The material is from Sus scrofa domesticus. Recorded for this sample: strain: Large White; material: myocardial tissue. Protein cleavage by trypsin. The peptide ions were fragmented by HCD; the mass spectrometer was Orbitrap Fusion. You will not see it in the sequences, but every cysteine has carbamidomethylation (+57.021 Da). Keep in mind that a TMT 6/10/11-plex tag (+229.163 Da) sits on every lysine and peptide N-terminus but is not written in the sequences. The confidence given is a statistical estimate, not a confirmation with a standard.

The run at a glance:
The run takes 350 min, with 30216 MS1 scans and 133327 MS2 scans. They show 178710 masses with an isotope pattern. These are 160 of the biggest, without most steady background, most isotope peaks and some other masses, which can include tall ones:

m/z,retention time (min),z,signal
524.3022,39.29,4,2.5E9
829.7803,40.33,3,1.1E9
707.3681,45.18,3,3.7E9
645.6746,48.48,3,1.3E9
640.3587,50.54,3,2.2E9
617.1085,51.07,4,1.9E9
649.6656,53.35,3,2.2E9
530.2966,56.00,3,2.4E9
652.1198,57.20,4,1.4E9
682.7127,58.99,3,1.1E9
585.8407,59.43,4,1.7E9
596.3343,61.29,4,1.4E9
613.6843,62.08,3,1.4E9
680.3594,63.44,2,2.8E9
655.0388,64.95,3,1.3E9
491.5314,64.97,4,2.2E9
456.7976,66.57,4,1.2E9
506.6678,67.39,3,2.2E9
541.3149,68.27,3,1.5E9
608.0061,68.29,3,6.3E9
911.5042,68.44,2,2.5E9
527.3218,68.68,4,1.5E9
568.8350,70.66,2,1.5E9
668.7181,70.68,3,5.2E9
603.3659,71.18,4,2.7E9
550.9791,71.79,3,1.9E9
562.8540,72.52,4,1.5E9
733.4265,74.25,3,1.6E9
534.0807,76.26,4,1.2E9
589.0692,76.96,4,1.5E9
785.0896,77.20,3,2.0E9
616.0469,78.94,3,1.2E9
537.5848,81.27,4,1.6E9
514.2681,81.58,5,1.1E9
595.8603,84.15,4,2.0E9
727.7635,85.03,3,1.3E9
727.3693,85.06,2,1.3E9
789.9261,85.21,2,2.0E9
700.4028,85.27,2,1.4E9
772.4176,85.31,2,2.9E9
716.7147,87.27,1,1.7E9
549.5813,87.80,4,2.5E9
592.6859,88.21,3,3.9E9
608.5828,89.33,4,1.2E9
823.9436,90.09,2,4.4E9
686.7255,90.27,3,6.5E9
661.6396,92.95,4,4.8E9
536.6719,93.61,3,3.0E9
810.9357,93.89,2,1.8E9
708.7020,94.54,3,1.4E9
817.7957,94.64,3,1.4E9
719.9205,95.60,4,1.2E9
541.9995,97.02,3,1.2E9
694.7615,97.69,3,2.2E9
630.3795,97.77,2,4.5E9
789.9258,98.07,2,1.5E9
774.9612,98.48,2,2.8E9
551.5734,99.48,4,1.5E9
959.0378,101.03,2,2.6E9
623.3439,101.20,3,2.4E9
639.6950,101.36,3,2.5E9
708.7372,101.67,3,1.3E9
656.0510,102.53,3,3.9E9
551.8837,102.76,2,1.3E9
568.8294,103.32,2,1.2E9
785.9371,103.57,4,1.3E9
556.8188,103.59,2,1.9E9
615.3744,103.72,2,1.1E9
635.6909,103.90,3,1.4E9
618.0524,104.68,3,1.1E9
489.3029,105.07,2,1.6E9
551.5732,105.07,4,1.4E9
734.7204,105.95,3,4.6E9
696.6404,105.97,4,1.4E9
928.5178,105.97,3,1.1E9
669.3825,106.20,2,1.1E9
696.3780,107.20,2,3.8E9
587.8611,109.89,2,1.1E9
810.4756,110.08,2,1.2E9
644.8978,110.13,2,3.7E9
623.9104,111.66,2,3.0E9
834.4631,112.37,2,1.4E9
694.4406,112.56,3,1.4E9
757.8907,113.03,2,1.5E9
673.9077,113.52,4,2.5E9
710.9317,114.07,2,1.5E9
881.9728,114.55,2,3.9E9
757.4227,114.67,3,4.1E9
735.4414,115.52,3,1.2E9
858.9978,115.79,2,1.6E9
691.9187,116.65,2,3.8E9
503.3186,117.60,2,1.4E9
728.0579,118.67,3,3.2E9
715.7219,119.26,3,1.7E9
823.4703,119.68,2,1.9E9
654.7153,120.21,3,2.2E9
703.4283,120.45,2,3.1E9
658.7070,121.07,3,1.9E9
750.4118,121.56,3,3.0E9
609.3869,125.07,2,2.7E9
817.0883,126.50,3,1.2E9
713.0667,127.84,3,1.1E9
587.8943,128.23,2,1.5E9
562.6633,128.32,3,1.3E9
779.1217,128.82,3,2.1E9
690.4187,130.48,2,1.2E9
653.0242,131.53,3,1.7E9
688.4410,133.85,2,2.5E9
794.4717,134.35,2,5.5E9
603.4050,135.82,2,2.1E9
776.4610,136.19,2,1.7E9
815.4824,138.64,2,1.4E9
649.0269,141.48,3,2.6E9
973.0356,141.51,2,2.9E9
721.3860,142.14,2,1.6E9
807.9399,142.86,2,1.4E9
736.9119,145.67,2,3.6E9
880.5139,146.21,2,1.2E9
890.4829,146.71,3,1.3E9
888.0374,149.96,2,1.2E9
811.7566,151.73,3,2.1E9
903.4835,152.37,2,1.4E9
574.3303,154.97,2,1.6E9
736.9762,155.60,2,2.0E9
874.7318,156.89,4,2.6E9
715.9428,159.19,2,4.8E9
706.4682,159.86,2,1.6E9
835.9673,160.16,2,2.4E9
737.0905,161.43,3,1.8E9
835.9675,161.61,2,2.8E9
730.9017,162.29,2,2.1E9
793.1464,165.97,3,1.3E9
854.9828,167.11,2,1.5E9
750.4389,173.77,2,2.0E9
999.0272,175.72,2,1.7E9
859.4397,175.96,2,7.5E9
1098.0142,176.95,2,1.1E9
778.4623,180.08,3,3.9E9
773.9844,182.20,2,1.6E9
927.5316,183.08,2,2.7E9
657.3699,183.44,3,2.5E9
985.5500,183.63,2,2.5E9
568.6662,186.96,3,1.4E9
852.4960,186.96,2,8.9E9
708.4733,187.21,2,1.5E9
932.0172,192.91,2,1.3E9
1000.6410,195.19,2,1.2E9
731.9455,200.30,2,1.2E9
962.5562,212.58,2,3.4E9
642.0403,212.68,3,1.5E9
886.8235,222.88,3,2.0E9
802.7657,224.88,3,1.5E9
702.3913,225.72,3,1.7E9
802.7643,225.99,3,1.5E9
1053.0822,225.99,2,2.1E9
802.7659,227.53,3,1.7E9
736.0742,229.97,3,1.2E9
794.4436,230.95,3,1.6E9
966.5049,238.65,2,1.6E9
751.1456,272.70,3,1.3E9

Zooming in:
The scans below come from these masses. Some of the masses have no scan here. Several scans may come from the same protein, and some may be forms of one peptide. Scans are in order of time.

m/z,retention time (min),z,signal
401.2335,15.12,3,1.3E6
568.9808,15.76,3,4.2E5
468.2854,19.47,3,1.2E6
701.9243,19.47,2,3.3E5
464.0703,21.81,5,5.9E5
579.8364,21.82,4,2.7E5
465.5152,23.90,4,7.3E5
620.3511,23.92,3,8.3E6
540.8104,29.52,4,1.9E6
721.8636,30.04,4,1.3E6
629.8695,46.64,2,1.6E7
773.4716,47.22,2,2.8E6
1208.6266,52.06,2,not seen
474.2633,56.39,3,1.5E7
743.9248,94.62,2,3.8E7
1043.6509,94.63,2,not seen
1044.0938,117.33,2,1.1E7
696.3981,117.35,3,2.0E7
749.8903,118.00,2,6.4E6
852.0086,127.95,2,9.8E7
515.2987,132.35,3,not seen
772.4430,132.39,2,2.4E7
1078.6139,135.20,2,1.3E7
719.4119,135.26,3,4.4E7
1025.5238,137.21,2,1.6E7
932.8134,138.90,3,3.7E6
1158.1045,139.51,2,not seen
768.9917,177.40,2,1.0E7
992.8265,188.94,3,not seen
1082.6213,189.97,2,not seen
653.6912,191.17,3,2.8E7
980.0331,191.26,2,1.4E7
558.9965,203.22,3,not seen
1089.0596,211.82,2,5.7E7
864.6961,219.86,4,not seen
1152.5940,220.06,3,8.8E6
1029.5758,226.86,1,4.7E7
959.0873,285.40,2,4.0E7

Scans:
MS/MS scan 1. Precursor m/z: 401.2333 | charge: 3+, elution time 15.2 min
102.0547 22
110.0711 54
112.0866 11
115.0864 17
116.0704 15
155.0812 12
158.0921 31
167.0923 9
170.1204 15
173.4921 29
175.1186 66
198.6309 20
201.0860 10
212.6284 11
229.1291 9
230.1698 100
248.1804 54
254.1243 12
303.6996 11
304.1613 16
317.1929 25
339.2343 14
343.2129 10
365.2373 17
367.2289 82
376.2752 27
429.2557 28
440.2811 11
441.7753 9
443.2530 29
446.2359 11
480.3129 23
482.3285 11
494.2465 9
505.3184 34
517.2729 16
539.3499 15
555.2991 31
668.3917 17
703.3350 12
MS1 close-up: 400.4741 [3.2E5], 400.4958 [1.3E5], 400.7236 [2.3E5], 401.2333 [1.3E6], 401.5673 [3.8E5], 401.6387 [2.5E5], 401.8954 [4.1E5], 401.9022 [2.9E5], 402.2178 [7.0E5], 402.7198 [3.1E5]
Interpretation: LRGEAEAAR [high]
Source protein: Plectin (A0A480IPA8)
Fragment ions: {"102.0547": "immonium E", "112.0866": "immonium R-NH3", "158.0921": "y1-NH3+", "175.1186": "y1+", "229.1291": "y2-NH3+", "230.1698": "cleaved tag", "317.1929": "y3+", "343.2129": "b4++", "443.2530": "b6++", "446.2359": "y4+", "482.3285": "b2-NH3+", "517.2729": "y5+", "539.3499": "b3-NH3+", "668.3917": "b4-NH3+", "703.3350": "y7+"}

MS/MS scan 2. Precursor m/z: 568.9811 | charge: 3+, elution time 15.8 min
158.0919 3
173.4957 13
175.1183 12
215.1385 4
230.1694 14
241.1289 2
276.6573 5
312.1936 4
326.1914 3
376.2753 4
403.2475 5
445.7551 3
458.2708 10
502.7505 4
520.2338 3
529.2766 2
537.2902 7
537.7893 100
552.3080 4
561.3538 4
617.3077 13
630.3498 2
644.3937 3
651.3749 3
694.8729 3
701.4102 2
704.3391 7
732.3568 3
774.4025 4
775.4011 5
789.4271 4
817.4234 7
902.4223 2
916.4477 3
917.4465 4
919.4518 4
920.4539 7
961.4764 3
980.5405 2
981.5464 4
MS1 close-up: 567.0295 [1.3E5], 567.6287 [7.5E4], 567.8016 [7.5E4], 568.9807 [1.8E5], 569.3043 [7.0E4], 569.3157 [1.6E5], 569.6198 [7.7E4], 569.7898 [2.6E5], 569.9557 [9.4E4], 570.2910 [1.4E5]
Interpretation: SKEQAEQEAAR [fairly high]
Source protein: Plectin (A0A480IPA8)
Fragment ions: {"158.0919": "y1-NH3+", "175.1183": "y1+", "230.1694": "cleaved tag", "630.3498": "b7++", "694.8729": "b8++", "902.4223": "y8+"}

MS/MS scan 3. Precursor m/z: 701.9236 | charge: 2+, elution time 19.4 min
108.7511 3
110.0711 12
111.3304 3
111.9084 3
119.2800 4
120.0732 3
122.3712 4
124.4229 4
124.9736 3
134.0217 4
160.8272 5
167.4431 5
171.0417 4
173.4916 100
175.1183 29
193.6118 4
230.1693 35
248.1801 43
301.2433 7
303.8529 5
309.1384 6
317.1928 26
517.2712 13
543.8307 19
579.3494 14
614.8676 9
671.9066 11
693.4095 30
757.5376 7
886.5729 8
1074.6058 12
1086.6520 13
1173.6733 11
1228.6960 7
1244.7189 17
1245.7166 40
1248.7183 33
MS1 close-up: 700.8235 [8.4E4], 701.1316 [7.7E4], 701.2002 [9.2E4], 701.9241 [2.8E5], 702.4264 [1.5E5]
Interpretation: VKAEAEAAR [high]
Source protein: Plectin (A0A480IPA8)
Fragment ions: {"175.1183": "y1+", "230.1693": "cleaved tag", "301.2433": "a1+", "317.1928": "y3+", "517.2712": "y5+", "543.8307": "b6++", "579.3494": "b7++", "614.8676": "b8++", "693.4095": "p-NH3++", "757.5376": "b3+", "886.5729": "b4+", "1074.6058": "y8+", "1086.6520": "b6+"}

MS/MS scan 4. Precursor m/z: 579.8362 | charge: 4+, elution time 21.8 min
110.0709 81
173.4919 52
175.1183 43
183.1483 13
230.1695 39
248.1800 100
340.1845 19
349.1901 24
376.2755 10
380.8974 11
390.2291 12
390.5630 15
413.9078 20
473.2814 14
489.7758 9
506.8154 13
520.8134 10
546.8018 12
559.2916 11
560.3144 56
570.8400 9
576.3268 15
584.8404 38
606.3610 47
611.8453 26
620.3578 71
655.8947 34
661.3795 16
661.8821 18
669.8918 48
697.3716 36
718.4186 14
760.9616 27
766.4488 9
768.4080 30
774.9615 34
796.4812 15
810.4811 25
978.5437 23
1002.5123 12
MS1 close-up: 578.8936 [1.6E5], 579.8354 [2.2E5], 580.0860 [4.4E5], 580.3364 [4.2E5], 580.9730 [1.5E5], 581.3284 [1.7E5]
Interpretation: RRQEQIQAVPLAHSQAVR [high]
Source protein: Plectin (A0A480IPA8)
Fragment ions: {"110.0709": "immonium H", "175.1183": "y1+", "230.1695": "cleaved tag", "340.1845": "y6-H2O++", "349.1901": "y6++", "390.2291": "b7+++", "390.5630": "b7+++ M+1", "413.9078": "b8+++", "473.2814": "y4+", "489.7758": "y9++", "520.8134": "b6++", "560.3144": "y5+", "576.3268": "b7-NH3++", "584.8404": "b7++", "611.8453": "b8-NH3++", "620.3578": "b8++", "661.3795": "b9-NH3++", "661.8821": "b9-NH3++ M+1", "669.8918": "b9++", "697.3716": "y6+", "718.4186": "b10++", "766.4488": "b11-NH3++", "768.4080": "y7+", "774.9615": "b11++", "810.4811": "b12++", "978.5437": "y9+"}

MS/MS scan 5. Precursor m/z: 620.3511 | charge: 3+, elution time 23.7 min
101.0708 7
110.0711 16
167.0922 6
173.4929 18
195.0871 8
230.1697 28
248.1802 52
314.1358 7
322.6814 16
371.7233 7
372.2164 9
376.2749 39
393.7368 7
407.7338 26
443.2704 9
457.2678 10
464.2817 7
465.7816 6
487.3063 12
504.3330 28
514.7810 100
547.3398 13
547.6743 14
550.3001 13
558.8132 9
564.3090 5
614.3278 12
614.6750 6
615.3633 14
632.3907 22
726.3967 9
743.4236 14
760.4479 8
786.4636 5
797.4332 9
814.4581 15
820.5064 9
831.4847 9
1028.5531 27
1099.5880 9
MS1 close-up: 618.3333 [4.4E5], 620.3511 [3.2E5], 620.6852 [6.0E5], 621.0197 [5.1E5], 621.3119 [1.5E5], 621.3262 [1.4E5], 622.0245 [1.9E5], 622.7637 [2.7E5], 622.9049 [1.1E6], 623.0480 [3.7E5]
Interpretation: REEVAVDAQQQK [high]
Source protein: Plectin (A0A480IPA8)
Fragment ions: {"101.0708": "immonium Q", "230.1697": "cleaved tag", "322.6814": "b3++", "372.2164": "b4++", "376.2749": "y1+", "407.7338": "b5++", "457.2678": "b6++", "487.3063": "y2-NH3+", "504.3330": "y2+", "514.7810": "b7++", "550.3001": "b8++", "558.8132": "y8++", "614.3278": "b9++", "614.6750": "p-NH3+++", "615.3633": "y3-NH3+", "632.3907": "y3+", "726.3967": "b4-NH3+", "743.4236": "b4+", "760.4479": "y4+", "786.4636": "a5+", "797.4332": "b5-NH3+", "814.4581": "b5+", "831.4847": "y5+", "1028.5531": "b7+", "1099.5880": "b8+"}

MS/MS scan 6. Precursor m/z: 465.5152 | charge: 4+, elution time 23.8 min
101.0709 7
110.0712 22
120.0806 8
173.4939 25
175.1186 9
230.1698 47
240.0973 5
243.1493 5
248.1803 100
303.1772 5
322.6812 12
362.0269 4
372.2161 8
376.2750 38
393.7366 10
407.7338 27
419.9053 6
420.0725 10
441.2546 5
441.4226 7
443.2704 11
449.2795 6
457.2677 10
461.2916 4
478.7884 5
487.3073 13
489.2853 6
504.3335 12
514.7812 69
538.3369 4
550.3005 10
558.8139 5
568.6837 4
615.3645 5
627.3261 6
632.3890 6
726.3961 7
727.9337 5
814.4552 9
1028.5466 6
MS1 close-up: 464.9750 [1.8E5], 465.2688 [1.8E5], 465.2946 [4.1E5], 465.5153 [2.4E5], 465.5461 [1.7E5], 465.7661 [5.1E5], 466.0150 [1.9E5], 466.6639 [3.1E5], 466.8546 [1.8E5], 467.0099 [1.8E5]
Same neutral mass as scan 5, at another charge and at about the same time. Shared peaks include scan 5's b6++, b7+, b7++, b8++, y1+, y2+, y3+ and y8++.
Interpretation: REEVAVDAQQQK [high]
Source protein: Plectin (A0A480IPA8)
Fragment ions: {"101.0709": "immonium Q", "230.1698": "cleaved tag", "322.6812": "b3++", "372.2161": "b4++", "376.2750": "y1+", "407.7338": "b5++", "457.2677": "b6++", "487.3073": "y2-NH3+", "504.3335": "y2+", "514.7812": "b7++", "550.3005": "b8++", "558.8139": "y8++", "615.3645": "y3-NH3+", "627.3261": "b3-NH3+", "632.3890": "y3+", "726.3961": "b4-NH3+", "814.4552": "b5+", "1028.5466": "b7+"}

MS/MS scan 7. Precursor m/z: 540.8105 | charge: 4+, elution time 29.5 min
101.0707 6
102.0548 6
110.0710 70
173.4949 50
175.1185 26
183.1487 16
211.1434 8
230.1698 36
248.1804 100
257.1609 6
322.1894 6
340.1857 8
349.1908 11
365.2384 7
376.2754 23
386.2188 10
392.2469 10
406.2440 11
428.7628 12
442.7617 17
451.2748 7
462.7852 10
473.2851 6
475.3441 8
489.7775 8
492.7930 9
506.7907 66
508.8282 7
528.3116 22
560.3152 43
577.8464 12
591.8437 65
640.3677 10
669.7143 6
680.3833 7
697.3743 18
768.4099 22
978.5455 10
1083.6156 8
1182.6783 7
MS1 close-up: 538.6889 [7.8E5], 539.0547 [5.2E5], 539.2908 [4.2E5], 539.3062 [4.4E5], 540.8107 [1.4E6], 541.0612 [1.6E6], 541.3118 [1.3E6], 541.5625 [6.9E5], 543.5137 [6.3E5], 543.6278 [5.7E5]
Relative to scan 4, this peptide measures about 156.10 Da lighter. The peaks in common include that scan's y1+, y4+, y5+, y6+, y6++, y7+, y9+ and y9++. Moved by the same mass, divided by the ion's charge: scan 4's b6++ to 442.7617 (b5++ here), b7++ to 506.7907 (b6++ here), b9++ to 591.8437 (b8++ here), b10++ to 640.3677 (b9++ here).
Interpretation: RQEQIQAVPLAHSQAVR [high]
Source protein: Plectin (A0A480IPA8)
Fragment ions: {"101.0707": "immonium Q", "102.0548": "immonium E", "110.0710": "immonium H", "175.1185": "y1+", "183.1487": "int PL-CO", "211.1434": "int PL", "230.1698": "cleaved tag", "257.1609": "y2-NH3+", "322.1894": "b3++", "340.1857": "y6-H2O++", "349.1908": "y6++", "386.2188": "b4++", "442.7617": "b5++", "473.2851": "y4+", "489.7775": "y9++", "506.7907": "b6++", "560.3152": "y5+", "591.8437": "b8++", "640.3677": "b9++", "697.3743": "y6+", "768.4099": "y7+", "978.5455": "y9+", "1083.6156": "b7+", "1182.6783": "b8+"}

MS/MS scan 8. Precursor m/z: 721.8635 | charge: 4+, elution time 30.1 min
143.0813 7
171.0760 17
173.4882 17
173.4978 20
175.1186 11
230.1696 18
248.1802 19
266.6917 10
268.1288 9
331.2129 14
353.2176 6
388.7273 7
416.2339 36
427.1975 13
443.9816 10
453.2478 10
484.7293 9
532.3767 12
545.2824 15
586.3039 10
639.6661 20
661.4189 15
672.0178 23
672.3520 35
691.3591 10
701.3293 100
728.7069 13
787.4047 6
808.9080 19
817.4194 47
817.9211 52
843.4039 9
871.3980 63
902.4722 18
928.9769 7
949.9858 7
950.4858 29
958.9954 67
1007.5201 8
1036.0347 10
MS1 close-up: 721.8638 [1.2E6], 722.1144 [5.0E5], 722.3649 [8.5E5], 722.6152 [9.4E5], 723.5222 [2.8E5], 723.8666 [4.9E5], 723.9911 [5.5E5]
Interpretation: GEP(+15.99)GDP(+15.99)GPP(+15.99)GLP(+15.99)GTSVRDEDEKR [medium]
Source protein: Collagen type IV alpha 2 chain (COL4A2, A0A8D0V5T4), if the peptide is right
Fragment ions: {"143.0813": "int P(+15.99)G-CO", "171.0760": "int P(+15.99)G", "175.1186": "y1+", "230.1696": "cleaved tag", "266.6917": "y2++", "268.1288": "int P(+15.99)GP", "331.2129": "y3++", "388.7273": "y4++", "416.2339": "b2+", "453.2478": "y5++", "532.3767": "y2+", "545.2824": "y12+++", "586.3039": "b4+", "639.6661": "y15+++", "661.4189": "y3+", "672.0178": "y16+++", "672.3520": "y16+++ M+1", "701.3293": "b5+", "728.7069": "y18+++", "808.9080": "y12-NH3++", "817.4194": "y12++", "817.9211": "y12++ M+1", "843.4039": "a7+", "871.3980": "b7+", "902.4722": "y14++", "949.9858": "y15-H2O++", "950.4858": "y15-NH3++", "958.9954": "y15++", "1007.5201": "y16++", "1036.0347": "y17++"}

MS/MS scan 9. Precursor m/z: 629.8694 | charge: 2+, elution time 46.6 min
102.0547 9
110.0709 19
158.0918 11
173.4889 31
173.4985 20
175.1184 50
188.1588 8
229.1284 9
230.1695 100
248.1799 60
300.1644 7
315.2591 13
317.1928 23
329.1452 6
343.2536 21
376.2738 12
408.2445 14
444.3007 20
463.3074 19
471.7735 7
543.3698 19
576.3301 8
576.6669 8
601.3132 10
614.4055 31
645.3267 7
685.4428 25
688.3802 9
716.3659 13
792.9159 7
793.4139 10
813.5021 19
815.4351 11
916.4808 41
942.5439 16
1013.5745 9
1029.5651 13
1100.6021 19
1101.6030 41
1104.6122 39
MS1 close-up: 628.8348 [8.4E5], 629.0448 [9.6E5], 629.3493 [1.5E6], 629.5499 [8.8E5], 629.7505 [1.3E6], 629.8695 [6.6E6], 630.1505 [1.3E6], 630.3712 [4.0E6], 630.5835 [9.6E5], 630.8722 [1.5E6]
Interpretation: LTVAAQEAAR [high]
Source protein: Plectin (A0A480IPA8)
Fragment ions: {"102.0547": "immonium E", "158.0918": "y1-NH3+", "175.1184": "y1+", "229.1284": "y2-NH3+", "230.1695": "cleaved tag", "300.1644": "y3-NH3+", "315.2591": "a1+", "317.1928": "y3+", "329.1452": "int AQE", "343.2536": "b1+", "444.3007": "b2+", "543.3698": "b3+", "614.4055": "b4+", "645.3267": "y6+", "685.4428": "b5+", "716.3659": "y7+", "813.5021": "b6+", "815.4351": "y8+", "916.4808": "y9+", "942.5439": "b7+", "1013.5745": "b8+"}

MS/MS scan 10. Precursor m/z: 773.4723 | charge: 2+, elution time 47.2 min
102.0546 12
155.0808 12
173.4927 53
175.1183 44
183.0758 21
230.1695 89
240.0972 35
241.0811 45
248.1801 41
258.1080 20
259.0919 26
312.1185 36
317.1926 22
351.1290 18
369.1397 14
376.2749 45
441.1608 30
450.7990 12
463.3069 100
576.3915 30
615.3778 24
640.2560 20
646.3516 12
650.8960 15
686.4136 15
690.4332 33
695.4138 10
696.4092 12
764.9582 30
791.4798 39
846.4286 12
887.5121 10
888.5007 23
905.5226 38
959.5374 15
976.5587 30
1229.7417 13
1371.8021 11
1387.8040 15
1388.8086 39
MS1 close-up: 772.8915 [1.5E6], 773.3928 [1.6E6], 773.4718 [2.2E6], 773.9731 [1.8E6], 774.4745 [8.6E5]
Interpretation: LKAEVTEAAR [high]
Source protein: Plectin (A0A480IPA8)
Fragment ions: {"102.0546": "immonium E", "175.1183": "y1+", "230.1695": "cleaved tag", "317.1926": "y3+", "615.3778": "b7++", "646.3516": "y6+", "650.8960": "b8++", "686.4136": "b9++", "764.9582": "p-NH3++", "846.4286": "y8+", "1229.7417": "b7+"}

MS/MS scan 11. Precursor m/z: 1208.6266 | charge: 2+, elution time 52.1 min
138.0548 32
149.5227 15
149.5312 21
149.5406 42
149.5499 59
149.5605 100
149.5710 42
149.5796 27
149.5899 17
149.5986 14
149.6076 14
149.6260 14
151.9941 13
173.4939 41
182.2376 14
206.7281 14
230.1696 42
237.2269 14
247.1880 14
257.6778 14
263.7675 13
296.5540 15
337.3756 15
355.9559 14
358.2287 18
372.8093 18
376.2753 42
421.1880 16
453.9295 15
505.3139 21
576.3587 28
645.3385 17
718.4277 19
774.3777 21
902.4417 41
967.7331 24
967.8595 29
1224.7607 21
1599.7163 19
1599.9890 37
Interpretation: QSAEEQAQAQAQAQAAAEK [fairly high]
Source protein: Plectin (A0A480IPA8)
Fragment ions: {"230.1696": "cleaved tag", "358.2287": "b1+", "376.2753": "y1+", "505.3139": "y2+", "576.3587": "y3+", "645.3385": "b4+", "718.4277": "y5+", "774.3777": "b5+", "902.4417": "b6+"}

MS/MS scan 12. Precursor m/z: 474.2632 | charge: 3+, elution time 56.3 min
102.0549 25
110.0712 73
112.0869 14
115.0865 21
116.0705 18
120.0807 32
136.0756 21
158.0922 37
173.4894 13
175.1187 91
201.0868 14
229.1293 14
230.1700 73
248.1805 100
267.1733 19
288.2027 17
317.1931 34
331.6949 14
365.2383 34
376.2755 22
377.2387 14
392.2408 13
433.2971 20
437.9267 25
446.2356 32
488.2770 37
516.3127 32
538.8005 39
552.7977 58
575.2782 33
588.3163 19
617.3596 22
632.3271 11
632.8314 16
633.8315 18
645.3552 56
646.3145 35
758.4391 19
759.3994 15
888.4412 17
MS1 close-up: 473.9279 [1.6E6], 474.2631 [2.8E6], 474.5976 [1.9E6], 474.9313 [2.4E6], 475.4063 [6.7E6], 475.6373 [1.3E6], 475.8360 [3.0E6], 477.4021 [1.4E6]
Interpretation: FRELAEEAAR [high]
Source protein: Plectin (A0A480IPA8)
Fragment ions: {"102.0549": "immonium E", "112.0869": "immonium R-NH3", "120.0807": "immonium F", "158.0922": "y1-NH3+", "175.1187": "y1+", "201.0868": "int AE", "229.1293": "y2-NH3+", "230.1700": "cleaved tag", "267.1733": "b2++", "317.1931": "y3+", "331.6949": "b3++", "377.2387": "b1+", "446.2356": "y4+", "488.2770": "b6++", "516.3127": "b2-NH3+", "552.7977": "b7++", "575.2782": "y5+", "588.3163": "b8++", "645.3552": "b3-NH3+", "646.3145": "y6+", "758.4391": "b4-NH3+", "759.3994": "y7+", "888.4412": "y8+"}

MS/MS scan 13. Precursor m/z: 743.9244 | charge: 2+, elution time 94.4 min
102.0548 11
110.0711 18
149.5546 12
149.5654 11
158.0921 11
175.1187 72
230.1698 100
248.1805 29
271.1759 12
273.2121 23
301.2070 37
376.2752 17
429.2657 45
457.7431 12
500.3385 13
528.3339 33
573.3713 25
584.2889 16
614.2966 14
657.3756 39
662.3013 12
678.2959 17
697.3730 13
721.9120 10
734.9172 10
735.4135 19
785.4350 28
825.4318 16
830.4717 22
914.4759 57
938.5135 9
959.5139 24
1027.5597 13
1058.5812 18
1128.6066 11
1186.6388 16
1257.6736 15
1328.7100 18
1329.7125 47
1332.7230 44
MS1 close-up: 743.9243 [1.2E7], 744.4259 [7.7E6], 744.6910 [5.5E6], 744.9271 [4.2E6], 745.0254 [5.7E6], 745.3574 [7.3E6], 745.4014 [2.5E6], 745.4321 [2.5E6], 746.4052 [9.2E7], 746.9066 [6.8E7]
Interpretation: AQVEQELTALR [high]
Source protein: Plectin (A0A480IPA8)
Fragment ions: {"102.0548": "immonium E", "158.0921": "y1-NH3+", "175.1187": "y1+", "230.1698": "cleaved tag", "271.1759": "y2-NH3+", "273.2121": "a1+", "301.2070": "b1+", "429.2657": "b2+", "500.3385": "a3+", "528.3339": "b3+", "573.3713": "y5+", "657.3756": "b4+", "734.9172": "p-H2O++", "735.4135": "p-NH3++", "785.4350": "b5+", "830.4717": "y7+", "914.4759": "b6+", "959.5139": "y8+", "1027.5597": "b7+", "1058.5812": "y9+", "1128.6066": "b8+", "1186.6388": "y10+"}

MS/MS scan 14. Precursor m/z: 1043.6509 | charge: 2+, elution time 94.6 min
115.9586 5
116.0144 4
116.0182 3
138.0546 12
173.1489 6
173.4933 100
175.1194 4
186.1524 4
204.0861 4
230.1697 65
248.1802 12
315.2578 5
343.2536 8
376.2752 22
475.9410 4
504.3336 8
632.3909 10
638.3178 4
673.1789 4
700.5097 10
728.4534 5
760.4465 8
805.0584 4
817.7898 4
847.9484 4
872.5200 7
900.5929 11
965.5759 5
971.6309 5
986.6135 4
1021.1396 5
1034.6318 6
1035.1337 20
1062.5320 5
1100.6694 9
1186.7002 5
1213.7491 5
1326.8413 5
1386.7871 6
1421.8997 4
Interpretation: LKAEAELLQQQK [fairly high]
Source protein: Plectin (A0A480IPA8)
Fragment ions: {"230.1697": "cleaved tag", "315.2578": "a1+", "343.2536": "b1+", "376.2752": "y1+", "504.3336": "y2+", "632.3909": "y3+", "700.5097": "b2+", "760.4465": "y4+", "872.5200": "y11++", "900.5929": "b4+", "971.6309": "b5+", "986.6135": "y6+", "1034.6318": "p-H2O++", "1035.1337": "p-NH3++", "1100.6694": "b6+", "1186.7002": "y8+", "1213.7491": "b7+", "1326.8413": "b8+", "1386.7871": "y10+"}

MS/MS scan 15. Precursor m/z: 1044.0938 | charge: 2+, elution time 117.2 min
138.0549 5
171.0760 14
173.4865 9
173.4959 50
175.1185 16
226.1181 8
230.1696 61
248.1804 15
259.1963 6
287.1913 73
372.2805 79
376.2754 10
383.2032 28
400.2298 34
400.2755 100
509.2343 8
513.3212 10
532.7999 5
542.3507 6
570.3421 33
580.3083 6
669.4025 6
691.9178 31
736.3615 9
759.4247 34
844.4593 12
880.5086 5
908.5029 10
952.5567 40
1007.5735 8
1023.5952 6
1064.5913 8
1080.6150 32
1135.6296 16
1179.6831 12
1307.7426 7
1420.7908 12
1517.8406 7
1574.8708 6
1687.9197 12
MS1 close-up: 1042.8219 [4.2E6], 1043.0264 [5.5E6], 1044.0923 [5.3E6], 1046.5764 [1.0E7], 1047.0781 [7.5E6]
Interpretation: GLP(+15.99)GPP(+15.99)GAVGAP(+15.99)GIVGIPQR [medium]
Source protein: Collagen type IV alpha 2 chain (COL4A2, A0A8D0V5T4), if the peptide is right
Fragment ions: {"171.0760": "int P(+15.99)G", "175.1185": "y1+", "226.1181": "int PQ", "230.1696": "cleaved tag", "259.1963": "a1+", "287.1913": "b1+", "372.2805": "a2+", "383.2032": "y3-NH3+", "400.2298": "y3+", "400.2755": "b2+", "509.2343": "int P(+15.99)GPP(+15.99)GA", "513.3212": "b3+", "542.3507": "a4+", "570.3421": "b4+", "669.4025": "y6+", "759.4247": "y16++", "844.4593": "y18++", "880.5086": "a8+", "908.5029": "b8+", "952.5567": "y9+", "1007.5735": "b9+", "1023.5952": "y10+", "1064.5913": "b10+", "1080.6150": "y11+", "1135.6296": "b11+", "1179.6831": "y12+", "1307.7426": "y14+", "1420.7908": "y15+", "1517.8406": "b15+", "1574.8708": "b16+", "1687.9197": "y18+"}

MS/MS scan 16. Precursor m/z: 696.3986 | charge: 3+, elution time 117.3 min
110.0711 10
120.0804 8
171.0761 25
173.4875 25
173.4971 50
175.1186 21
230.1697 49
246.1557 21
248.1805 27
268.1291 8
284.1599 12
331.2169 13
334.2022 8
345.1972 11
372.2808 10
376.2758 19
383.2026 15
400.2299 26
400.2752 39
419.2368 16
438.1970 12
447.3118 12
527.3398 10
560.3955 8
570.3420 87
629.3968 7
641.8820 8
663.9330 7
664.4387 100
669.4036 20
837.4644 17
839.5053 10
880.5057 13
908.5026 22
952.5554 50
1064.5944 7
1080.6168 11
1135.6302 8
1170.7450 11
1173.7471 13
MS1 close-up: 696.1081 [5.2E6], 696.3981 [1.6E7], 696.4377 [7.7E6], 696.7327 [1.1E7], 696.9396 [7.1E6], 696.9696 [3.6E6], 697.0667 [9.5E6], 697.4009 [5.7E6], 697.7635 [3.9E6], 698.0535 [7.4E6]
Interpretation: GLP(+15.99)GPP(+15.99)GAVGAP(+15.99)GIVGIPQR [medium]
Source protein: Collagen type IV alpha 2 chain (COL4A2, A0A8D0V5T4), if the peptide is right
Fragment ions: {"171.0761": "int P(+15.99)G", "175.1186": "y1+", "230.1697": "cleaved tag", "268.1291": "int P(+15.99)GP", "284.1599": "int LP(+15.99)G", "372.2808": "a2+", "383.2026": "y3-NH3+", "400.2299": "y3+", "400.2752": "b2+", "438.1970": "int P(+15.99)GPP(+15.99)G", "570.3420": "b4+", "669.4036": "y6+", "837.4644": "b7+", "839.5053": "y8+", "880.5057": "a8+", "908.5026": "b8+", "952.5554": "y9+", "1064.5944": "b10+", "1080.6168": "y11+", "1135.6302": "b11+"}

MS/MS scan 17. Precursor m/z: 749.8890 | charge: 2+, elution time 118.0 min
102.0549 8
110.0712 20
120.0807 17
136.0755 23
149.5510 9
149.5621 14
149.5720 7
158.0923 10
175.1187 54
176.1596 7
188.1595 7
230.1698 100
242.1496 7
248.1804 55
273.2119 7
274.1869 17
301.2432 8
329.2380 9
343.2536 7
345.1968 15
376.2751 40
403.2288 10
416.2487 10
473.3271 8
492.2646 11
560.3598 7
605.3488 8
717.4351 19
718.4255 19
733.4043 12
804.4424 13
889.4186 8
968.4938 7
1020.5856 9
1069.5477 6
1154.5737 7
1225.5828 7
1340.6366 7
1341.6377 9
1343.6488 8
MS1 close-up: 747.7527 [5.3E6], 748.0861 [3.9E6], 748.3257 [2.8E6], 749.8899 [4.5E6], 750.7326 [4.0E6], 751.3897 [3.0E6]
Interpretation: DFIQAYEEVR [high]
Source protein: a variant or close relative of Plectin (A0A480IPA8)
Fragment ions: {"102.0549": "immonium E", "120.0807": "immonium F", "136.0755": "immonium Y", "158.0923": "y1-NH3+", "175.1187": "y1+", "230.1698": "cleaved tag", "274.1869": "y2+", "345.1968": "b1+", "403.2288": "y3+", "492.2646": "b2+", "605.3488": "b3+", "733.4043": "b4+", "804.4424": "b5+", "1154.5737": "y9+", "1225.5828": "b8+"}

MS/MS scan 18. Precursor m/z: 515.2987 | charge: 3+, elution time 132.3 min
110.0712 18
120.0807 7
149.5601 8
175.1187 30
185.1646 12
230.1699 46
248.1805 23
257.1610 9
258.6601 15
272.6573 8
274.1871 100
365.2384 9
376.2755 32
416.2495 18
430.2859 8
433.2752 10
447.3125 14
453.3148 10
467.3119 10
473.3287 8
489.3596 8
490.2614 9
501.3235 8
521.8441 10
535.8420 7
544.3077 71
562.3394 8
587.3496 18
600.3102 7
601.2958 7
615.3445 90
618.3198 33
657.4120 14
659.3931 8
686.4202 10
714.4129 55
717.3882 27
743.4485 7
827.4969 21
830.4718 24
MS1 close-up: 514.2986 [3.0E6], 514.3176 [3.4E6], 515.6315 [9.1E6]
Interpretation: WQAVLVQTDVR [high]
Source protein: Plectin (A0A480IPA8)
Fragment ions: {"175.1187": "y1+", "230.1699": "cleaved tag", "257.1610": "y2-NH3+", "274.1871": "y2+", "416.2495": "b1+", "490.2614": "y4+", "544.3077": "b2+", "587.3496": "a3+", "600.3102": "y5-H2O+", "601.2958": "y5-NH3+", "615.3445": "b3+", "618.3198": "y5+", "686.4202": "a4+", "714.4129": "b4+", "717.3882": "y6+", "827.4969": "b5+", "830.4718": "y7+"}

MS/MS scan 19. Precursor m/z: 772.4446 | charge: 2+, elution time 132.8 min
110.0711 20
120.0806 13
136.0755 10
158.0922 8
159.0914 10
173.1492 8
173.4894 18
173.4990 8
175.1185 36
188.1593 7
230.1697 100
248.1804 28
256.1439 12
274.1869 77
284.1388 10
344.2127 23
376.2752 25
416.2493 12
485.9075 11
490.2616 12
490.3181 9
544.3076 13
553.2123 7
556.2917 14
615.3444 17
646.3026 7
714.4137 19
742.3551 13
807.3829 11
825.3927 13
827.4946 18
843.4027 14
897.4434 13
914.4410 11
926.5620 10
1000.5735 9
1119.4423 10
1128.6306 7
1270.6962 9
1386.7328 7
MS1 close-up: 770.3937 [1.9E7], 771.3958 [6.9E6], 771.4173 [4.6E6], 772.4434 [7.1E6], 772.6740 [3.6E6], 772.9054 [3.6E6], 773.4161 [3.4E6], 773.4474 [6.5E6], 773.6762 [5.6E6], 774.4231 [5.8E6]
Same neutral mass as scan 18, in a different charge state and at about the same time. The peaks in common include that scan's b1+, b2+, b3+, b4+, b5+, y1+, y2+ and y4+.
Interpretation: WQAVLVQTDVR [high]
Source protein: Plectin (A0A480IPA8)
Fragment ions: {"158.0922": "y1-NH3+", "159.0914": "immonium W", "175.1185": "y1+", "230.1697": "cleaved tag", "274.1869": "y2+", "416.2493": "b1+", "490.2616": "y4+", "544.3076": "b2+", "615.3444": "b3+", "714.4137": "b4+", "827.4946": "b5+", "926.5620": "b6+", "1000.5735": "y9+", "1128.6306": "y10+", "1270.6962": "b9+"}

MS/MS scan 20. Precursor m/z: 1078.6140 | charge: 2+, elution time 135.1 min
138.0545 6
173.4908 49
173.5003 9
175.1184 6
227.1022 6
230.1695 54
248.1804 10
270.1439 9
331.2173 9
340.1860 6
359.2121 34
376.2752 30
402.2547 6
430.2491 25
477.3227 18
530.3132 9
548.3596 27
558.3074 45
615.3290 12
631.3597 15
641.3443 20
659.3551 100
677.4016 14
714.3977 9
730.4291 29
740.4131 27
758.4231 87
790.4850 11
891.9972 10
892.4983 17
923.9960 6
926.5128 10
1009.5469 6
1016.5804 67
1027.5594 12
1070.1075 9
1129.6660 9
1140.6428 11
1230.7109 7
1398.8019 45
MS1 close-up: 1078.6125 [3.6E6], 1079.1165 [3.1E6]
Interpretation: EAQTVPATLPELEATK [high]
Source protein: Plectin (A0A480IPA8)
Fragment ions: {"227.1022": "int PE", "230.1695": "cleaved tag", "270.1439": "int PAT", "331.2173": "a1+", "340.1860": "int LPE", "359.2121": "b1+", "376.2752": "y1+", "402.2547": "a2+", "430.2491": "b2+", "477.3227": "y2+", "530.3132": "a3+", "548.3596": "y3+", "558.3074": "b3+", "631.3597": "a4+", "641.3443": "b4-H2O+", "659.3551": "b4+", "677.4016": "y4+", "730.4291": "a5+", "740.4131": "b5-H2O+", "758.4231": "b5+", "790.4850": "y5+", "926.5128": "b7+", "1009.5469": "b8-H2O+", "1016.5804": "y7+", "1027.5594": "b8+", "1070.1075": "p-NH3++", "1129.6660": "y8+", "1140.6428": "b9+", "1230.7109": "y9+", "1398.8019": "y11+"}

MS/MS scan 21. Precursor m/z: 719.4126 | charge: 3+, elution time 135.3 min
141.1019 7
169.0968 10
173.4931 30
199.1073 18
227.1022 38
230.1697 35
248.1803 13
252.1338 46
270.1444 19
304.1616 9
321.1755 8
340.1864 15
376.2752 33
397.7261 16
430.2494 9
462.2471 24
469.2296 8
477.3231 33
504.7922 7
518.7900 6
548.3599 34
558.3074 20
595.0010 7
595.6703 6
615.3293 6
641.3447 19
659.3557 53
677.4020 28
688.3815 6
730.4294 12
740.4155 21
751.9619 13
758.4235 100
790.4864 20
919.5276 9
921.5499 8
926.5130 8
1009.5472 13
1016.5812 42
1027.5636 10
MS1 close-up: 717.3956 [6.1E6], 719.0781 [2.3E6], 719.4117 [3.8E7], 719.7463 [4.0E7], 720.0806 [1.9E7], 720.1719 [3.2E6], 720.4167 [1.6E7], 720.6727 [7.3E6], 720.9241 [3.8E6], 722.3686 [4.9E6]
Same neutral mass as scan 20, at another charge and at about the same time. The peaks in common include that scan's b7+, b8+, y1+, y2+, y3+, y4+, y5+ and y7+.
Interpretation: EAQTVPATLPELEATK [high]
Source protein: Plectin (A0A480IPA8)
Fragment ions: {"141.1019": "int PA-CO", "169.0968": "int PA", "199.1073": "int PE-CO", "227.1022": "int PE", "230.1697": "cleaved tag", "252.1338": "int PAT-H2O", "270.1444": "int PAT", "340.1864": "int LPE", "376.2752": "y1+", "430.2494": "b2+", "469.2296": "int PELE", "477.3231": "y2+", "548.3599": "y3+", "558.3074": "b3+", "641.3447": "b4-H2O+", "659.3557": "b4+", "677.4020": "y4+", "730.4294": "a5+", "740.4155": "b5-H2O+", "758.4235": "b5+", "790.4864": "y5+", "919.5276": "y6+", "926.5130": "b7+", "1009.5472": "b8-H2O+", "1016.5812": "y7+", "1027.5636": "b8+"}

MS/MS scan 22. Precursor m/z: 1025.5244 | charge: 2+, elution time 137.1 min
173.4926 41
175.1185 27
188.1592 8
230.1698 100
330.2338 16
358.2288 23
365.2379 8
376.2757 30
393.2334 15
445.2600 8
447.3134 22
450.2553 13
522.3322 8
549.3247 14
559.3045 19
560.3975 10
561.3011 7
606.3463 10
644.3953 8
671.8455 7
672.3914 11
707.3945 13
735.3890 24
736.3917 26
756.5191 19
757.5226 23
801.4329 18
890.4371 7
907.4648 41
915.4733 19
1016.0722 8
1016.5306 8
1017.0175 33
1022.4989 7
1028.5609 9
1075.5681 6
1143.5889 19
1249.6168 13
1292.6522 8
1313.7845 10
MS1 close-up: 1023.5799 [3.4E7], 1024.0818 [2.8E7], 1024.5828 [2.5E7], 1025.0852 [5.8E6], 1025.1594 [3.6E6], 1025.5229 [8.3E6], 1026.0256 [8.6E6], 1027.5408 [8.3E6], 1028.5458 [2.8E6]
Interpretation: QSNLENLDQAFSVAER [high]
Source protein: Plectin (A0A480IPA8)
Fragment ions: {"175.1185": "y1+", "230.1698": "cleaved tag", "330.2338": "a1+", "358.2288": "b1+", "445.2600": "b2+", "559.3045": "b3+", "561.3011": "y5+", "644.3953": "a4+", "672.3914": "b4+", "801.4329": "b5+", "890.4371": "y8-NH3+", "907.4648": "y8+", "915.4733": "b6+", "1016.5306": "p-H2O++", "1017.0175": "p-NH3++", "1022.4989": "y9+", "1028.5609": "b7+", "1143.5889": "b8+", "1249.6168": "y11+"}

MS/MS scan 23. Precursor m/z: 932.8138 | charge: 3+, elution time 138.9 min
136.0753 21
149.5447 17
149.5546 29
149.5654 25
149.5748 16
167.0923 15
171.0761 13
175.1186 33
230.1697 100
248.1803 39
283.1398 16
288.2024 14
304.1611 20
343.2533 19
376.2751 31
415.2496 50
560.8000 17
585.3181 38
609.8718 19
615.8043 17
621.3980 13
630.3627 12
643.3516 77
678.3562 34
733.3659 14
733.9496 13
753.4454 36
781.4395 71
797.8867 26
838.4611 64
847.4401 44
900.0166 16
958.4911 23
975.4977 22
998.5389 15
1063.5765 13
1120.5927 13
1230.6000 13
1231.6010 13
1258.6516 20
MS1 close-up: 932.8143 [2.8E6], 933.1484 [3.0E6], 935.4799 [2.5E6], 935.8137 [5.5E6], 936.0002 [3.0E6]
Interpretation: GQP(+15.99)GPVGPQGYTGPP(+15.99)GLQGFP(+15.99)GLQGR [low]
Source protein: Collagen type IV alpha 2 chain (COL4A2, A0A8D0V5T4), if the peptide is right
Fragment ions: {"136.0753": "immonium Y", "171.0761": "int P(+15.99)G", "175.1186": "y1+", "230.1697": "cleaved tag", "283.1398": "int GPQ", "415.2496": "b2+", "585.3181": "b4+", "643.3516": "y6+", "678.3562": "y13++", "753.4454": "a6+", "781.4395": "b6+", "838.4611": "b7+", "847.4401": "y8+", "975.4977": "y9+", "1063.5765": "b9+", "1120.5927": "b10+", "1258.6516": "y12+"}

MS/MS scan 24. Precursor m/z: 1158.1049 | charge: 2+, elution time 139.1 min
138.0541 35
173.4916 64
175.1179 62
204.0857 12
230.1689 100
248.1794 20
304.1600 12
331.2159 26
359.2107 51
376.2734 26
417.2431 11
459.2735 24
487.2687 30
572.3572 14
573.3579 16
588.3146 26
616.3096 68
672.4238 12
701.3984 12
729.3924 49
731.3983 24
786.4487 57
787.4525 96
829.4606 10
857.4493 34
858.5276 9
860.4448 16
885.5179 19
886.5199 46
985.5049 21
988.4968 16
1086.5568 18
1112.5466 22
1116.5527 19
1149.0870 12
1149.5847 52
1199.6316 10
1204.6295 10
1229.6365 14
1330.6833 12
Interpretation: EQELQQTLQQEQSVLER [high]
Source protein: Plectin (A0A480IPA8)
Fragment ions: {"175.1179": "y1+", "230.1689": "cleaved tag", "304.1600": "y2+", "331.2159": "a1+", "359.2107": "b1+", "417.2431": "y3+", "459.2735": "a2+", "487.2687": "b2+", "588.3146": "a3+", "616.3096": "b3+", "701.3984": "a4+", "729.3924": "b4+", "731.3983": "y6+", "829.4606": "a5+", "857.4493": "b5+", "860.4448": "y7+", "985.5049": "b6+", "988.4968": "y8+", "1086.5568": "b7+", "1116.5527": "y9+", "1149.0870": "p-H2O++", "1149.5847": "p-NH3++", "1199.6316": "b8+", "1229.6365": "y10+", "1330.6833": "y11+"}

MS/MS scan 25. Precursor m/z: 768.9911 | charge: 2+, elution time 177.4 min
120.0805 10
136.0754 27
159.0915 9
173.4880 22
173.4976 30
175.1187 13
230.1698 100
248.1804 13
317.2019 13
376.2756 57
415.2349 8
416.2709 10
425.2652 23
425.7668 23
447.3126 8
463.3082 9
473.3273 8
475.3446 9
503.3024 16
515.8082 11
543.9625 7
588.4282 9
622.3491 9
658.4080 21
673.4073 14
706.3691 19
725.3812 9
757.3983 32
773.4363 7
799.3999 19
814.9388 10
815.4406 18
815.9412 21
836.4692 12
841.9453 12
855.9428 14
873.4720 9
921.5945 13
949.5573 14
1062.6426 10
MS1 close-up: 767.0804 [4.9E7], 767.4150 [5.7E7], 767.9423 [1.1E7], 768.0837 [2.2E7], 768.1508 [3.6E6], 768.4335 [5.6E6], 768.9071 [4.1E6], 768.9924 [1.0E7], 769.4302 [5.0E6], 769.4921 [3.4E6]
Interpretation: SVSIGYLLVK [high]
Source protein: Collagen type IV alpha 2 chain (COL4A2, A0A8D0V5T4)
Fragment ions: {"136.0754": "immonium Y", "230.1698": "cleaved tag", "317.2019": "b1+", "376.2756": "y1+", "416.2709": "b2+", "475.3446": "y2+", "503.3024": "b3+", "588.4282": "y3+", "673.4073": "b5+", "836.4692": "b6+", "921.5945": "y6+", "949.5573": "b7+", "1062.6426": "b8+"}

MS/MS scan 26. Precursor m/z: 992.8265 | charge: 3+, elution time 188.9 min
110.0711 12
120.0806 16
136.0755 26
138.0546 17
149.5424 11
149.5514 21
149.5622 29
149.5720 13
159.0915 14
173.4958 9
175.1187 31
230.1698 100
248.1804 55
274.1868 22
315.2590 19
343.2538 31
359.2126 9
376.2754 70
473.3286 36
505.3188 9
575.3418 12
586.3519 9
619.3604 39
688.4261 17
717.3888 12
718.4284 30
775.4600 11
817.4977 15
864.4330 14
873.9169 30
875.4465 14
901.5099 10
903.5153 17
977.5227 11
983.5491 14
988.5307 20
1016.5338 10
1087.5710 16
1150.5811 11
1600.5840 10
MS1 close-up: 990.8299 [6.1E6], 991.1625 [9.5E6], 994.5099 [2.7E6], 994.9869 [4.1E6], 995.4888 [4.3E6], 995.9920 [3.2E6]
Interpretation: LQM(+15.99)EAGLCEEQLNQADALLQSDVR [fairly high]
Source protein: Plectin (A0A480IPA8)
Fragment ions: {"175.1187": "y1+", "230.1698": "cleaved tag", "274.1868": "y2+", "315.2590": "a1+", "343.2538": "b1+", "717.3888": "y6+", "875.4465": "b6+", "901.5099": "y8+", "988.5307": "b7+", "1016.5338": "y9+", "1087.5710": "y10+"}

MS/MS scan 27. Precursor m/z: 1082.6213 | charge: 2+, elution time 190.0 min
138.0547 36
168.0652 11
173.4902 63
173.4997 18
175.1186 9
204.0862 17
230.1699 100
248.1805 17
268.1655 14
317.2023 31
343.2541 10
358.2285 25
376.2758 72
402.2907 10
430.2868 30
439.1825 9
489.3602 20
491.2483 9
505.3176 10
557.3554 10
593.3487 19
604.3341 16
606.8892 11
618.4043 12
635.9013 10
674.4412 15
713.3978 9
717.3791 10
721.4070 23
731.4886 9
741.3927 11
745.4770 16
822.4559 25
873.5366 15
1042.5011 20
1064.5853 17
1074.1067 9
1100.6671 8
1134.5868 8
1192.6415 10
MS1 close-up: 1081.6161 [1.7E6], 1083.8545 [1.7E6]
Interpretation: SIYQTLEGAVQAGQLK [high]
Source protein: Plectin (A0A480IPA8)
Fragment ions: {"230.1699": "cleaved tag", "317.2023": "b1+", "376.2758": "y1+", "402.2907": "a2+", "430.2868": "b2+", "489.3602": "y2+", "593.3487": "b3+", "674.4412": "y4+", "721.4070": "b4+", "745.4770": "y5+", "822.4559": "b5+", "873.5366": "y6+", "1064.5853": "b7+", "1074.1067": "p-NH3++", "1100.6671": "y9+", "1192.6415": "b9+"}

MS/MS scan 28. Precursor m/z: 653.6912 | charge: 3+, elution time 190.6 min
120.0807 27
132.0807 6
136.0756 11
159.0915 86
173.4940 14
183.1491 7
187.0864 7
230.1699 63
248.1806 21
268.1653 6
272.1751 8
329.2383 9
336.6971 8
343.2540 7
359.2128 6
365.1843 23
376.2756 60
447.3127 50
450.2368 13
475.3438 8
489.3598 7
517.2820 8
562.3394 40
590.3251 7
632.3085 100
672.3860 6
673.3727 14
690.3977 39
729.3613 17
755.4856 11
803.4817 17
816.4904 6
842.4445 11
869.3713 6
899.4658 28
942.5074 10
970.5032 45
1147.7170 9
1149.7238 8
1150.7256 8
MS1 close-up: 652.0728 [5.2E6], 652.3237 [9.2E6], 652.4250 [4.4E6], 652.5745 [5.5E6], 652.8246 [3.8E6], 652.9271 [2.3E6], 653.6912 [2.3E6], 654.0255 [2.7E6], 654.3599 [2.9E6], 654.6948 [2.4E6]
Interpretation: ESADPLGAWLQDAK [high]
Source protein: Plectin (A0A480IPA8)
Fragment ions: {"159.0915": "immonium W", "230.1699": "cleaved tag", "268.1653": "int PLG", "336.6971": "y4-H2O++", "359.2128": "b1+", "376.2756": "y1+", "447.3127": "y2+", "517.2820": "b3+", "562.3394": "y3+", "632.3085": "b4+", "672.3860": "y4-H2O+", "673.3727": "y4-NH3+", "690.3977": "y4+", "729.3613": "b5+", "803.4817": "y5+", "842.4445": "b6+", "899.4658": "b7+", "942.5074": "a8+", "970.5032": "b8+"}

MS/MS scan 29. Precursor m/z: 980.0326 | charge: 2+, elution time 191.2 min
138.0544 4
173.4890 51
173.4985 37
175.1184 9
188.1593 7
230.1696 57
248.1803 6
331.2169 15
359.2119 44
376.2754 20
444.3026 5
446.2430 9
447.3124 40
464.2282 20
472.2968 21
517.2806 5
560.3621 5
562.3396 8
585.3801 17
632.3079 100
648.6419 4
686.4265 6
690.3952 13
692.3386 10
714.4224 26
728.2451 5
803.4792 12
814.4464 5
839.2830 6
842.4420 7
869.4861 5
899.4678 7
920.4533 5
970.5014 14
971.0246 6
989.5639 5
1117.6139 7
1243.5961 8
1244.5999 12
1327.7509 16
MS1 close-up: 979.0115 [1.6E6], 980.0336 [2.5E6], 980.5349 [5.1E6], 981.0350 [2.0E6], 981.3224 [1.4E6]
Same neutral mass as scan 28, in a different charge state. Shared peaks include scan 28's b6+, b7+, b8+, y1+, y2+, y3+, y4+ and y5+.
Interpretation: ESADPLGAWLQDAK [high]
Source protein: Plectin (A0A480IPA8)
Fragment ions: {"230.1696": "cleaved tag", "331.2169": "a1+", "359.2119": "b1+", "376.2754": "y1+", "446.2430": "b2+", "447.3124": "y2+", "517.2806": "b3+", "562.3396": "y3+", "632.3079": "b4+", "690.3952": "y4+", "803.4792": "y5+", "814.4464": "a6+", "842.4420": "b6+", "899.4678": "b7+", "970.5014": "b8+", "971.0246": "p-H2O++", "989.5639": "y6+", "1117.6139": "y8+", "1327.7509": "y10+"}
Likely interfering peptide: EILEPPEIDLDASMR/2 at m/z 979.01, with y1+ 175.1184, y4+ 464.2282, b2+ 472.2968, b3+ 585.3801, y6+ 692.3386, b4+ 714.4224, y8+ 920.4533, y11+ 1243.5961

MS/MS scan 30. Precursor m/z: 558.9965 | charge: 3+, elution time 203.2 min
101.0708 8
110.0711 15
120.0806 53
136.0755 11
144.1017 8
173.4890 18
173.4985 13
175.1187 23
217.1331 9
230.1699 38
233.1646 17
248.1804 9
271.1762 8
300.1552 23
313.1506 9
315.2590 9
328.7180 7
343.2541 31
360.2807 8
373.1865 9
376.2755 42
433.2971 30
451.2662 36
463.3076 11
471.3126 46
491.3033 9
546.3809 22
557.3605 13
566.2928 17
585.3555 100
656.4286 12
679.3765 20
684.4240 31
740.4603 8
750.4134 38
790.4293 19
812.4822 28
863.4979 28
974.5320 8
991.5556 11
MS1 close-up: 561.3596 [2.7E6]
Interpretation: LQNVQIALDYLR [high]
Source protein: Plectin (A0A480IPA8)
Fragment ions: {"101.0708": "immonium Q", "136.0755": "immonium Y", "175.1187": "y1+", "230.1699": "cleaved tag", "271.1762": "y2-NH3+", "300.1552": "int ALD", "315.2590": "a1+", "343.2541": "b1+", "451.2662": "y3+", "471.3126": "b2+", "557.3605": "a3+", "566.2928": "y4+", "585.3555": "b3+", "656.4286": "a4+", "679.3765": "y5+", "684.4240": "b4+", "750.4134": "y6+", "812.4822": "b5+", "863.4979": "y7+", "974.5320": "y8-NH3+", "991.5556": "y8+"}

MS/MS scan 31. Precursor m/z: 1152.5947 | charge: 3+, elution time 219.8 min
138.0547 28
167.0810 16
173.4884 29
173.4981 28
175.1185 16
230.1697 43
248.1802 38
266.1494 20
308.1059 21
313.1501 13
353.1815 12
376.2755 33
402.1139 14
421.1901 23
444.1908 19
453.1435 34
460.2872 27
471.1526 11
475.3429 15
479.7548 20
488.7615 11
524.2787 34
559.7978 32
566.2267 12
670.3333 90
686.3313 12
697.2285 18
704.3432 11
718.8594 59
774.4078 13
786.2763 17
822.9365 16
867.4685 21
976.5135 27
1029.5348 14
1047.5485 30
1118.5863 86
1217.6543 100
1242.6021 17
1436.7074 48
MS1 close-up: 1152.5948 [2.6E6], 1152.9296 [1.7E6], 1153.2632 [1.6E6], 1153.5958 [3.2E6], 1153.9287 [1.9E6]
Interpretation: VLSSSGSEAAVPSVCFLVPPPNQEAQDAITR [fairly high]
Source protein: Plectin (A0A480IPA8)
Fragment ions: {"175.1185": "y1+", "230.1697": "cleaved tag", "308.1059": "int CF", "421.1901": "int CFL", "444.1908": "int PSVC", "460.2872": "y4+", "670.3333": "y12++", "704.3432": "int PSVCFL", "718.8594": "y13++", "774.4078": "y7+", "976.5135": "b8+", "1029.5348": "b9-H2O+", "1047.5485": "b9+", "1118.5863": "b10+", "1217.6543": "b11+", "1242.6021": "y11+", "1436.7074": "y13+"}

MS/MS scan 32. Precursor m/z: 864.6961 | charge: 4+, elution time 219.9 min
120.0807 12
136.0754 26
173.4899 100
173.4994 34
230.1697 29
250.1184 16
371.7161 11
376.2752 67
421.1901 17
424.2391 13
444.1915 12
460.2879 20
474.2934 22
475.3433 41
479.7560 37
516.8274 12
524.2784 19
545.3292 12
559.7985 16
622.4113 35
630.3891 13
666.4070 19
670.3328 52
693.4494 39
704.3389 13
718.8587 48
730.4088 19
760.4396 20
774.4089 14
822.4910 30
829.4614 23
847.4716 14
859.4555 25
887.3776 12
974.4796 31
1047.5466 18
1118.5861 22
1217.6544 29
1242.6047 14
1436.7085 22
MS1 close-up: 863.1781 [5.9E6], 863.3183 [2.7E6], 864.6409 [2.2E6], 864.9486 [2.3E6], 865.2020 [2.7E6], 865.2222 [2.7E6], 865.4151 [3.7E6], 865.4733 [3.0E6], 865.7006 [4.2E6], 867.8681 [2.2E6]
Same neutral mass as scan 31, at another charge and at about the same time. Recurring here: that scan's b10+, b11+, y4+, y7+, y11+, y12++, y13+ and y13++.
Interpretation: VLSSSGSEAAVPSVCFLVPPPNQEAQDAITR [fairly high]
Source protein: Plectin (A0A480IPA8)
Fragment ions: {"120.0807": "immonium F", "230.1697": "cleaved tag", "421.1901": "int CFL", "444.1915": "int PSVC", "460.2879": "y4+", "670.3328": "y12++", "704.3389": "int PSVCFL", "718.8587": "y13++", "760.4396": "b6+", "774.4089": "y7+", "829.4614": "b7-H2O+", "847.4716": "b7+", "1047.5466": "b9+", "1118.5861": "b10+", "1217.6544": "b11+", "1242.6047": "y11+", "1436.7085": "y13+"}

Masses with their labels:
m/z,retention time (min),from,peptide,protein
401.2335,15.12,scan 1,LRGEAEAAR,Plectin (A0A480IPA8)
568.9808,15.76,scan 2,SKEQAEQEAAR,Plectin (A0A480IPA8)
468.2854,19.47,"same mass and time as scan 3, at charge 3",VKAEAEAAR,Plectin (A0A480IPA8)
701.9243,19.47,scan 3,VKAEAEAAR,Plectin (A0A480IPA8)
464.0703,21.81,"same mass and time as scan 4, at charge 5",RRQEQIQAVPLAHSQAVR,Plectin (A0A480IPA8)
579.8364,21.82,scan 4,RRQEQIQAVPLAHSQAVR,Plectin (A0A480IPA8)
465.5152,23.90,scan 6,REEVAVDAQQQK,Plectin (A0A480IPA8)
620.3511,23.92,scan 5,REEVAVDAQQQK,Plectin (A0A480IPA8)
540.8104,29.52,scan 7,RQEQIQAVPLAHSQAVR,Plectin (A0A480IPA8)
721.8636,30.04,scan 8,GEP(+15.99)GDP(+15.99)GPP(+15.99)GLP(+15.99)GTSVRDEDEKR (uncertain),"COL4A2, if the peptide is right"
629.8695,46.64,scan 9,LTVAAQEAAR,Plectin (A0A480IPA8)
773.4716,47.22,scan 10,LKAEVTEAAR,Plectin (A0A480IPA8)
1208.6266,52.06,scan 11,QSAEEQAQAQAQAQAAAEK,Plectin (A0A480IPA8)
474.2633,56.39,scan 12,FRELAEEAAR,Plectin (A0A480IPA8)
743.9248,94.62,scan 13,AQVEQELTALR,Plectin (A0A480IPA8)
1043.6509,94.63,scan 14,LKAEAELLQQQK,Plectin (A0A480IPA8)
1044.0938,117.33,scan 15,GLP(+15.99)GPP(+15.99)GAVGAP(+15.99)GIVGIPQR (uncertain),"COL4A2, if the peptide is right"
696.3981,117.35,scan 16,GLP(+15.99)GPP(+15.99)GAVGAP(+15.99)GIVGIPQR (uncertain),"COL4A2, if the peptide is right"
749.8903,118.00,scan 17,DFIQAYEEVR,a variant or close relative of Plectin (A0A480IPA8)
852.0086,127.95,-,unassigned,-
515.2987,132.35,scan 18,WQAVLVQTDVR,Plectin (A0A480IPA8)
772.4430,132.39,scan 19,WQAVLVQTDVR,Plectin (A0A480IPA8)
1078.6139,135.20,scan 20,EAQTVPATLPELEATK,Plectin (A0A480IPA8)
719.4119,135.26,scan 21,EAQTVPATLPELEATK,Plectin (A0A480IPA8)
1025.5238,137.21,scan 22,QSNLENLDQAFSVAER,Plectin (A0A480IPA8)
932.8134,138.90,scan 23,GQP(+15.99)GPVGPQGYTGPP(+15.99)GLQGFP(+15.99)GLQGR (only a guess),"COL4A2, if the peptide is right"
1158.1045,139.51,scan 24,EQELQQTLQQEQSVLER,Plectin (A0A480IPA8)
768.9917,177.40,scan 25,SVSIGYLLVK,COL4A2
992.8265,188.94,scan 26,LQM(+15.99)EAGLCEEQLNQADALLQSDVR,Plectin (A0A480IPA8)
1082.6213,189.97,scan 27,SIYQTLEGAVQAGQLK,Plectin (A0A480IPA8)
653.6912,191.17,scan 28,ESADPLGAWLQDAK,Plectin (A0A480IPA8)
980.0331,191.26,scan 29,ESADPLGAWLQDAK,Plectin (A0A480IPA8)
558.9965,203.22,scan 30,LQNVQIALDYLR,Plectin (A0A480IPA8)
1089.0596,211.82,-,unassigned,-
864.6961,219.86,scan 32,VLSSSGSEAAVPSVCFLVPPPNQEAQDAITR,Plectin (A0A480IPA8)
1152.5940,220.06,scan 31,VLSSSGSEAAVPSVCFLVPPPNQEAQDAITR,Plectin (A0A480IPA8)
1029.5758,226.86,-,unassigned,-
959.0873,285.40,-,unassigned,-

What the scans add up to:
- Scans 1, 2, 3, 4, 5, 6, 7, 9, 10, 11, 12, 13, 14, 17, 18, 19, 20, 21, 22, 24, 26, 27, 28, 29, 30, 31 and 32: 22 peptides of Plectin (A0A480IPA8) or of its close relatives.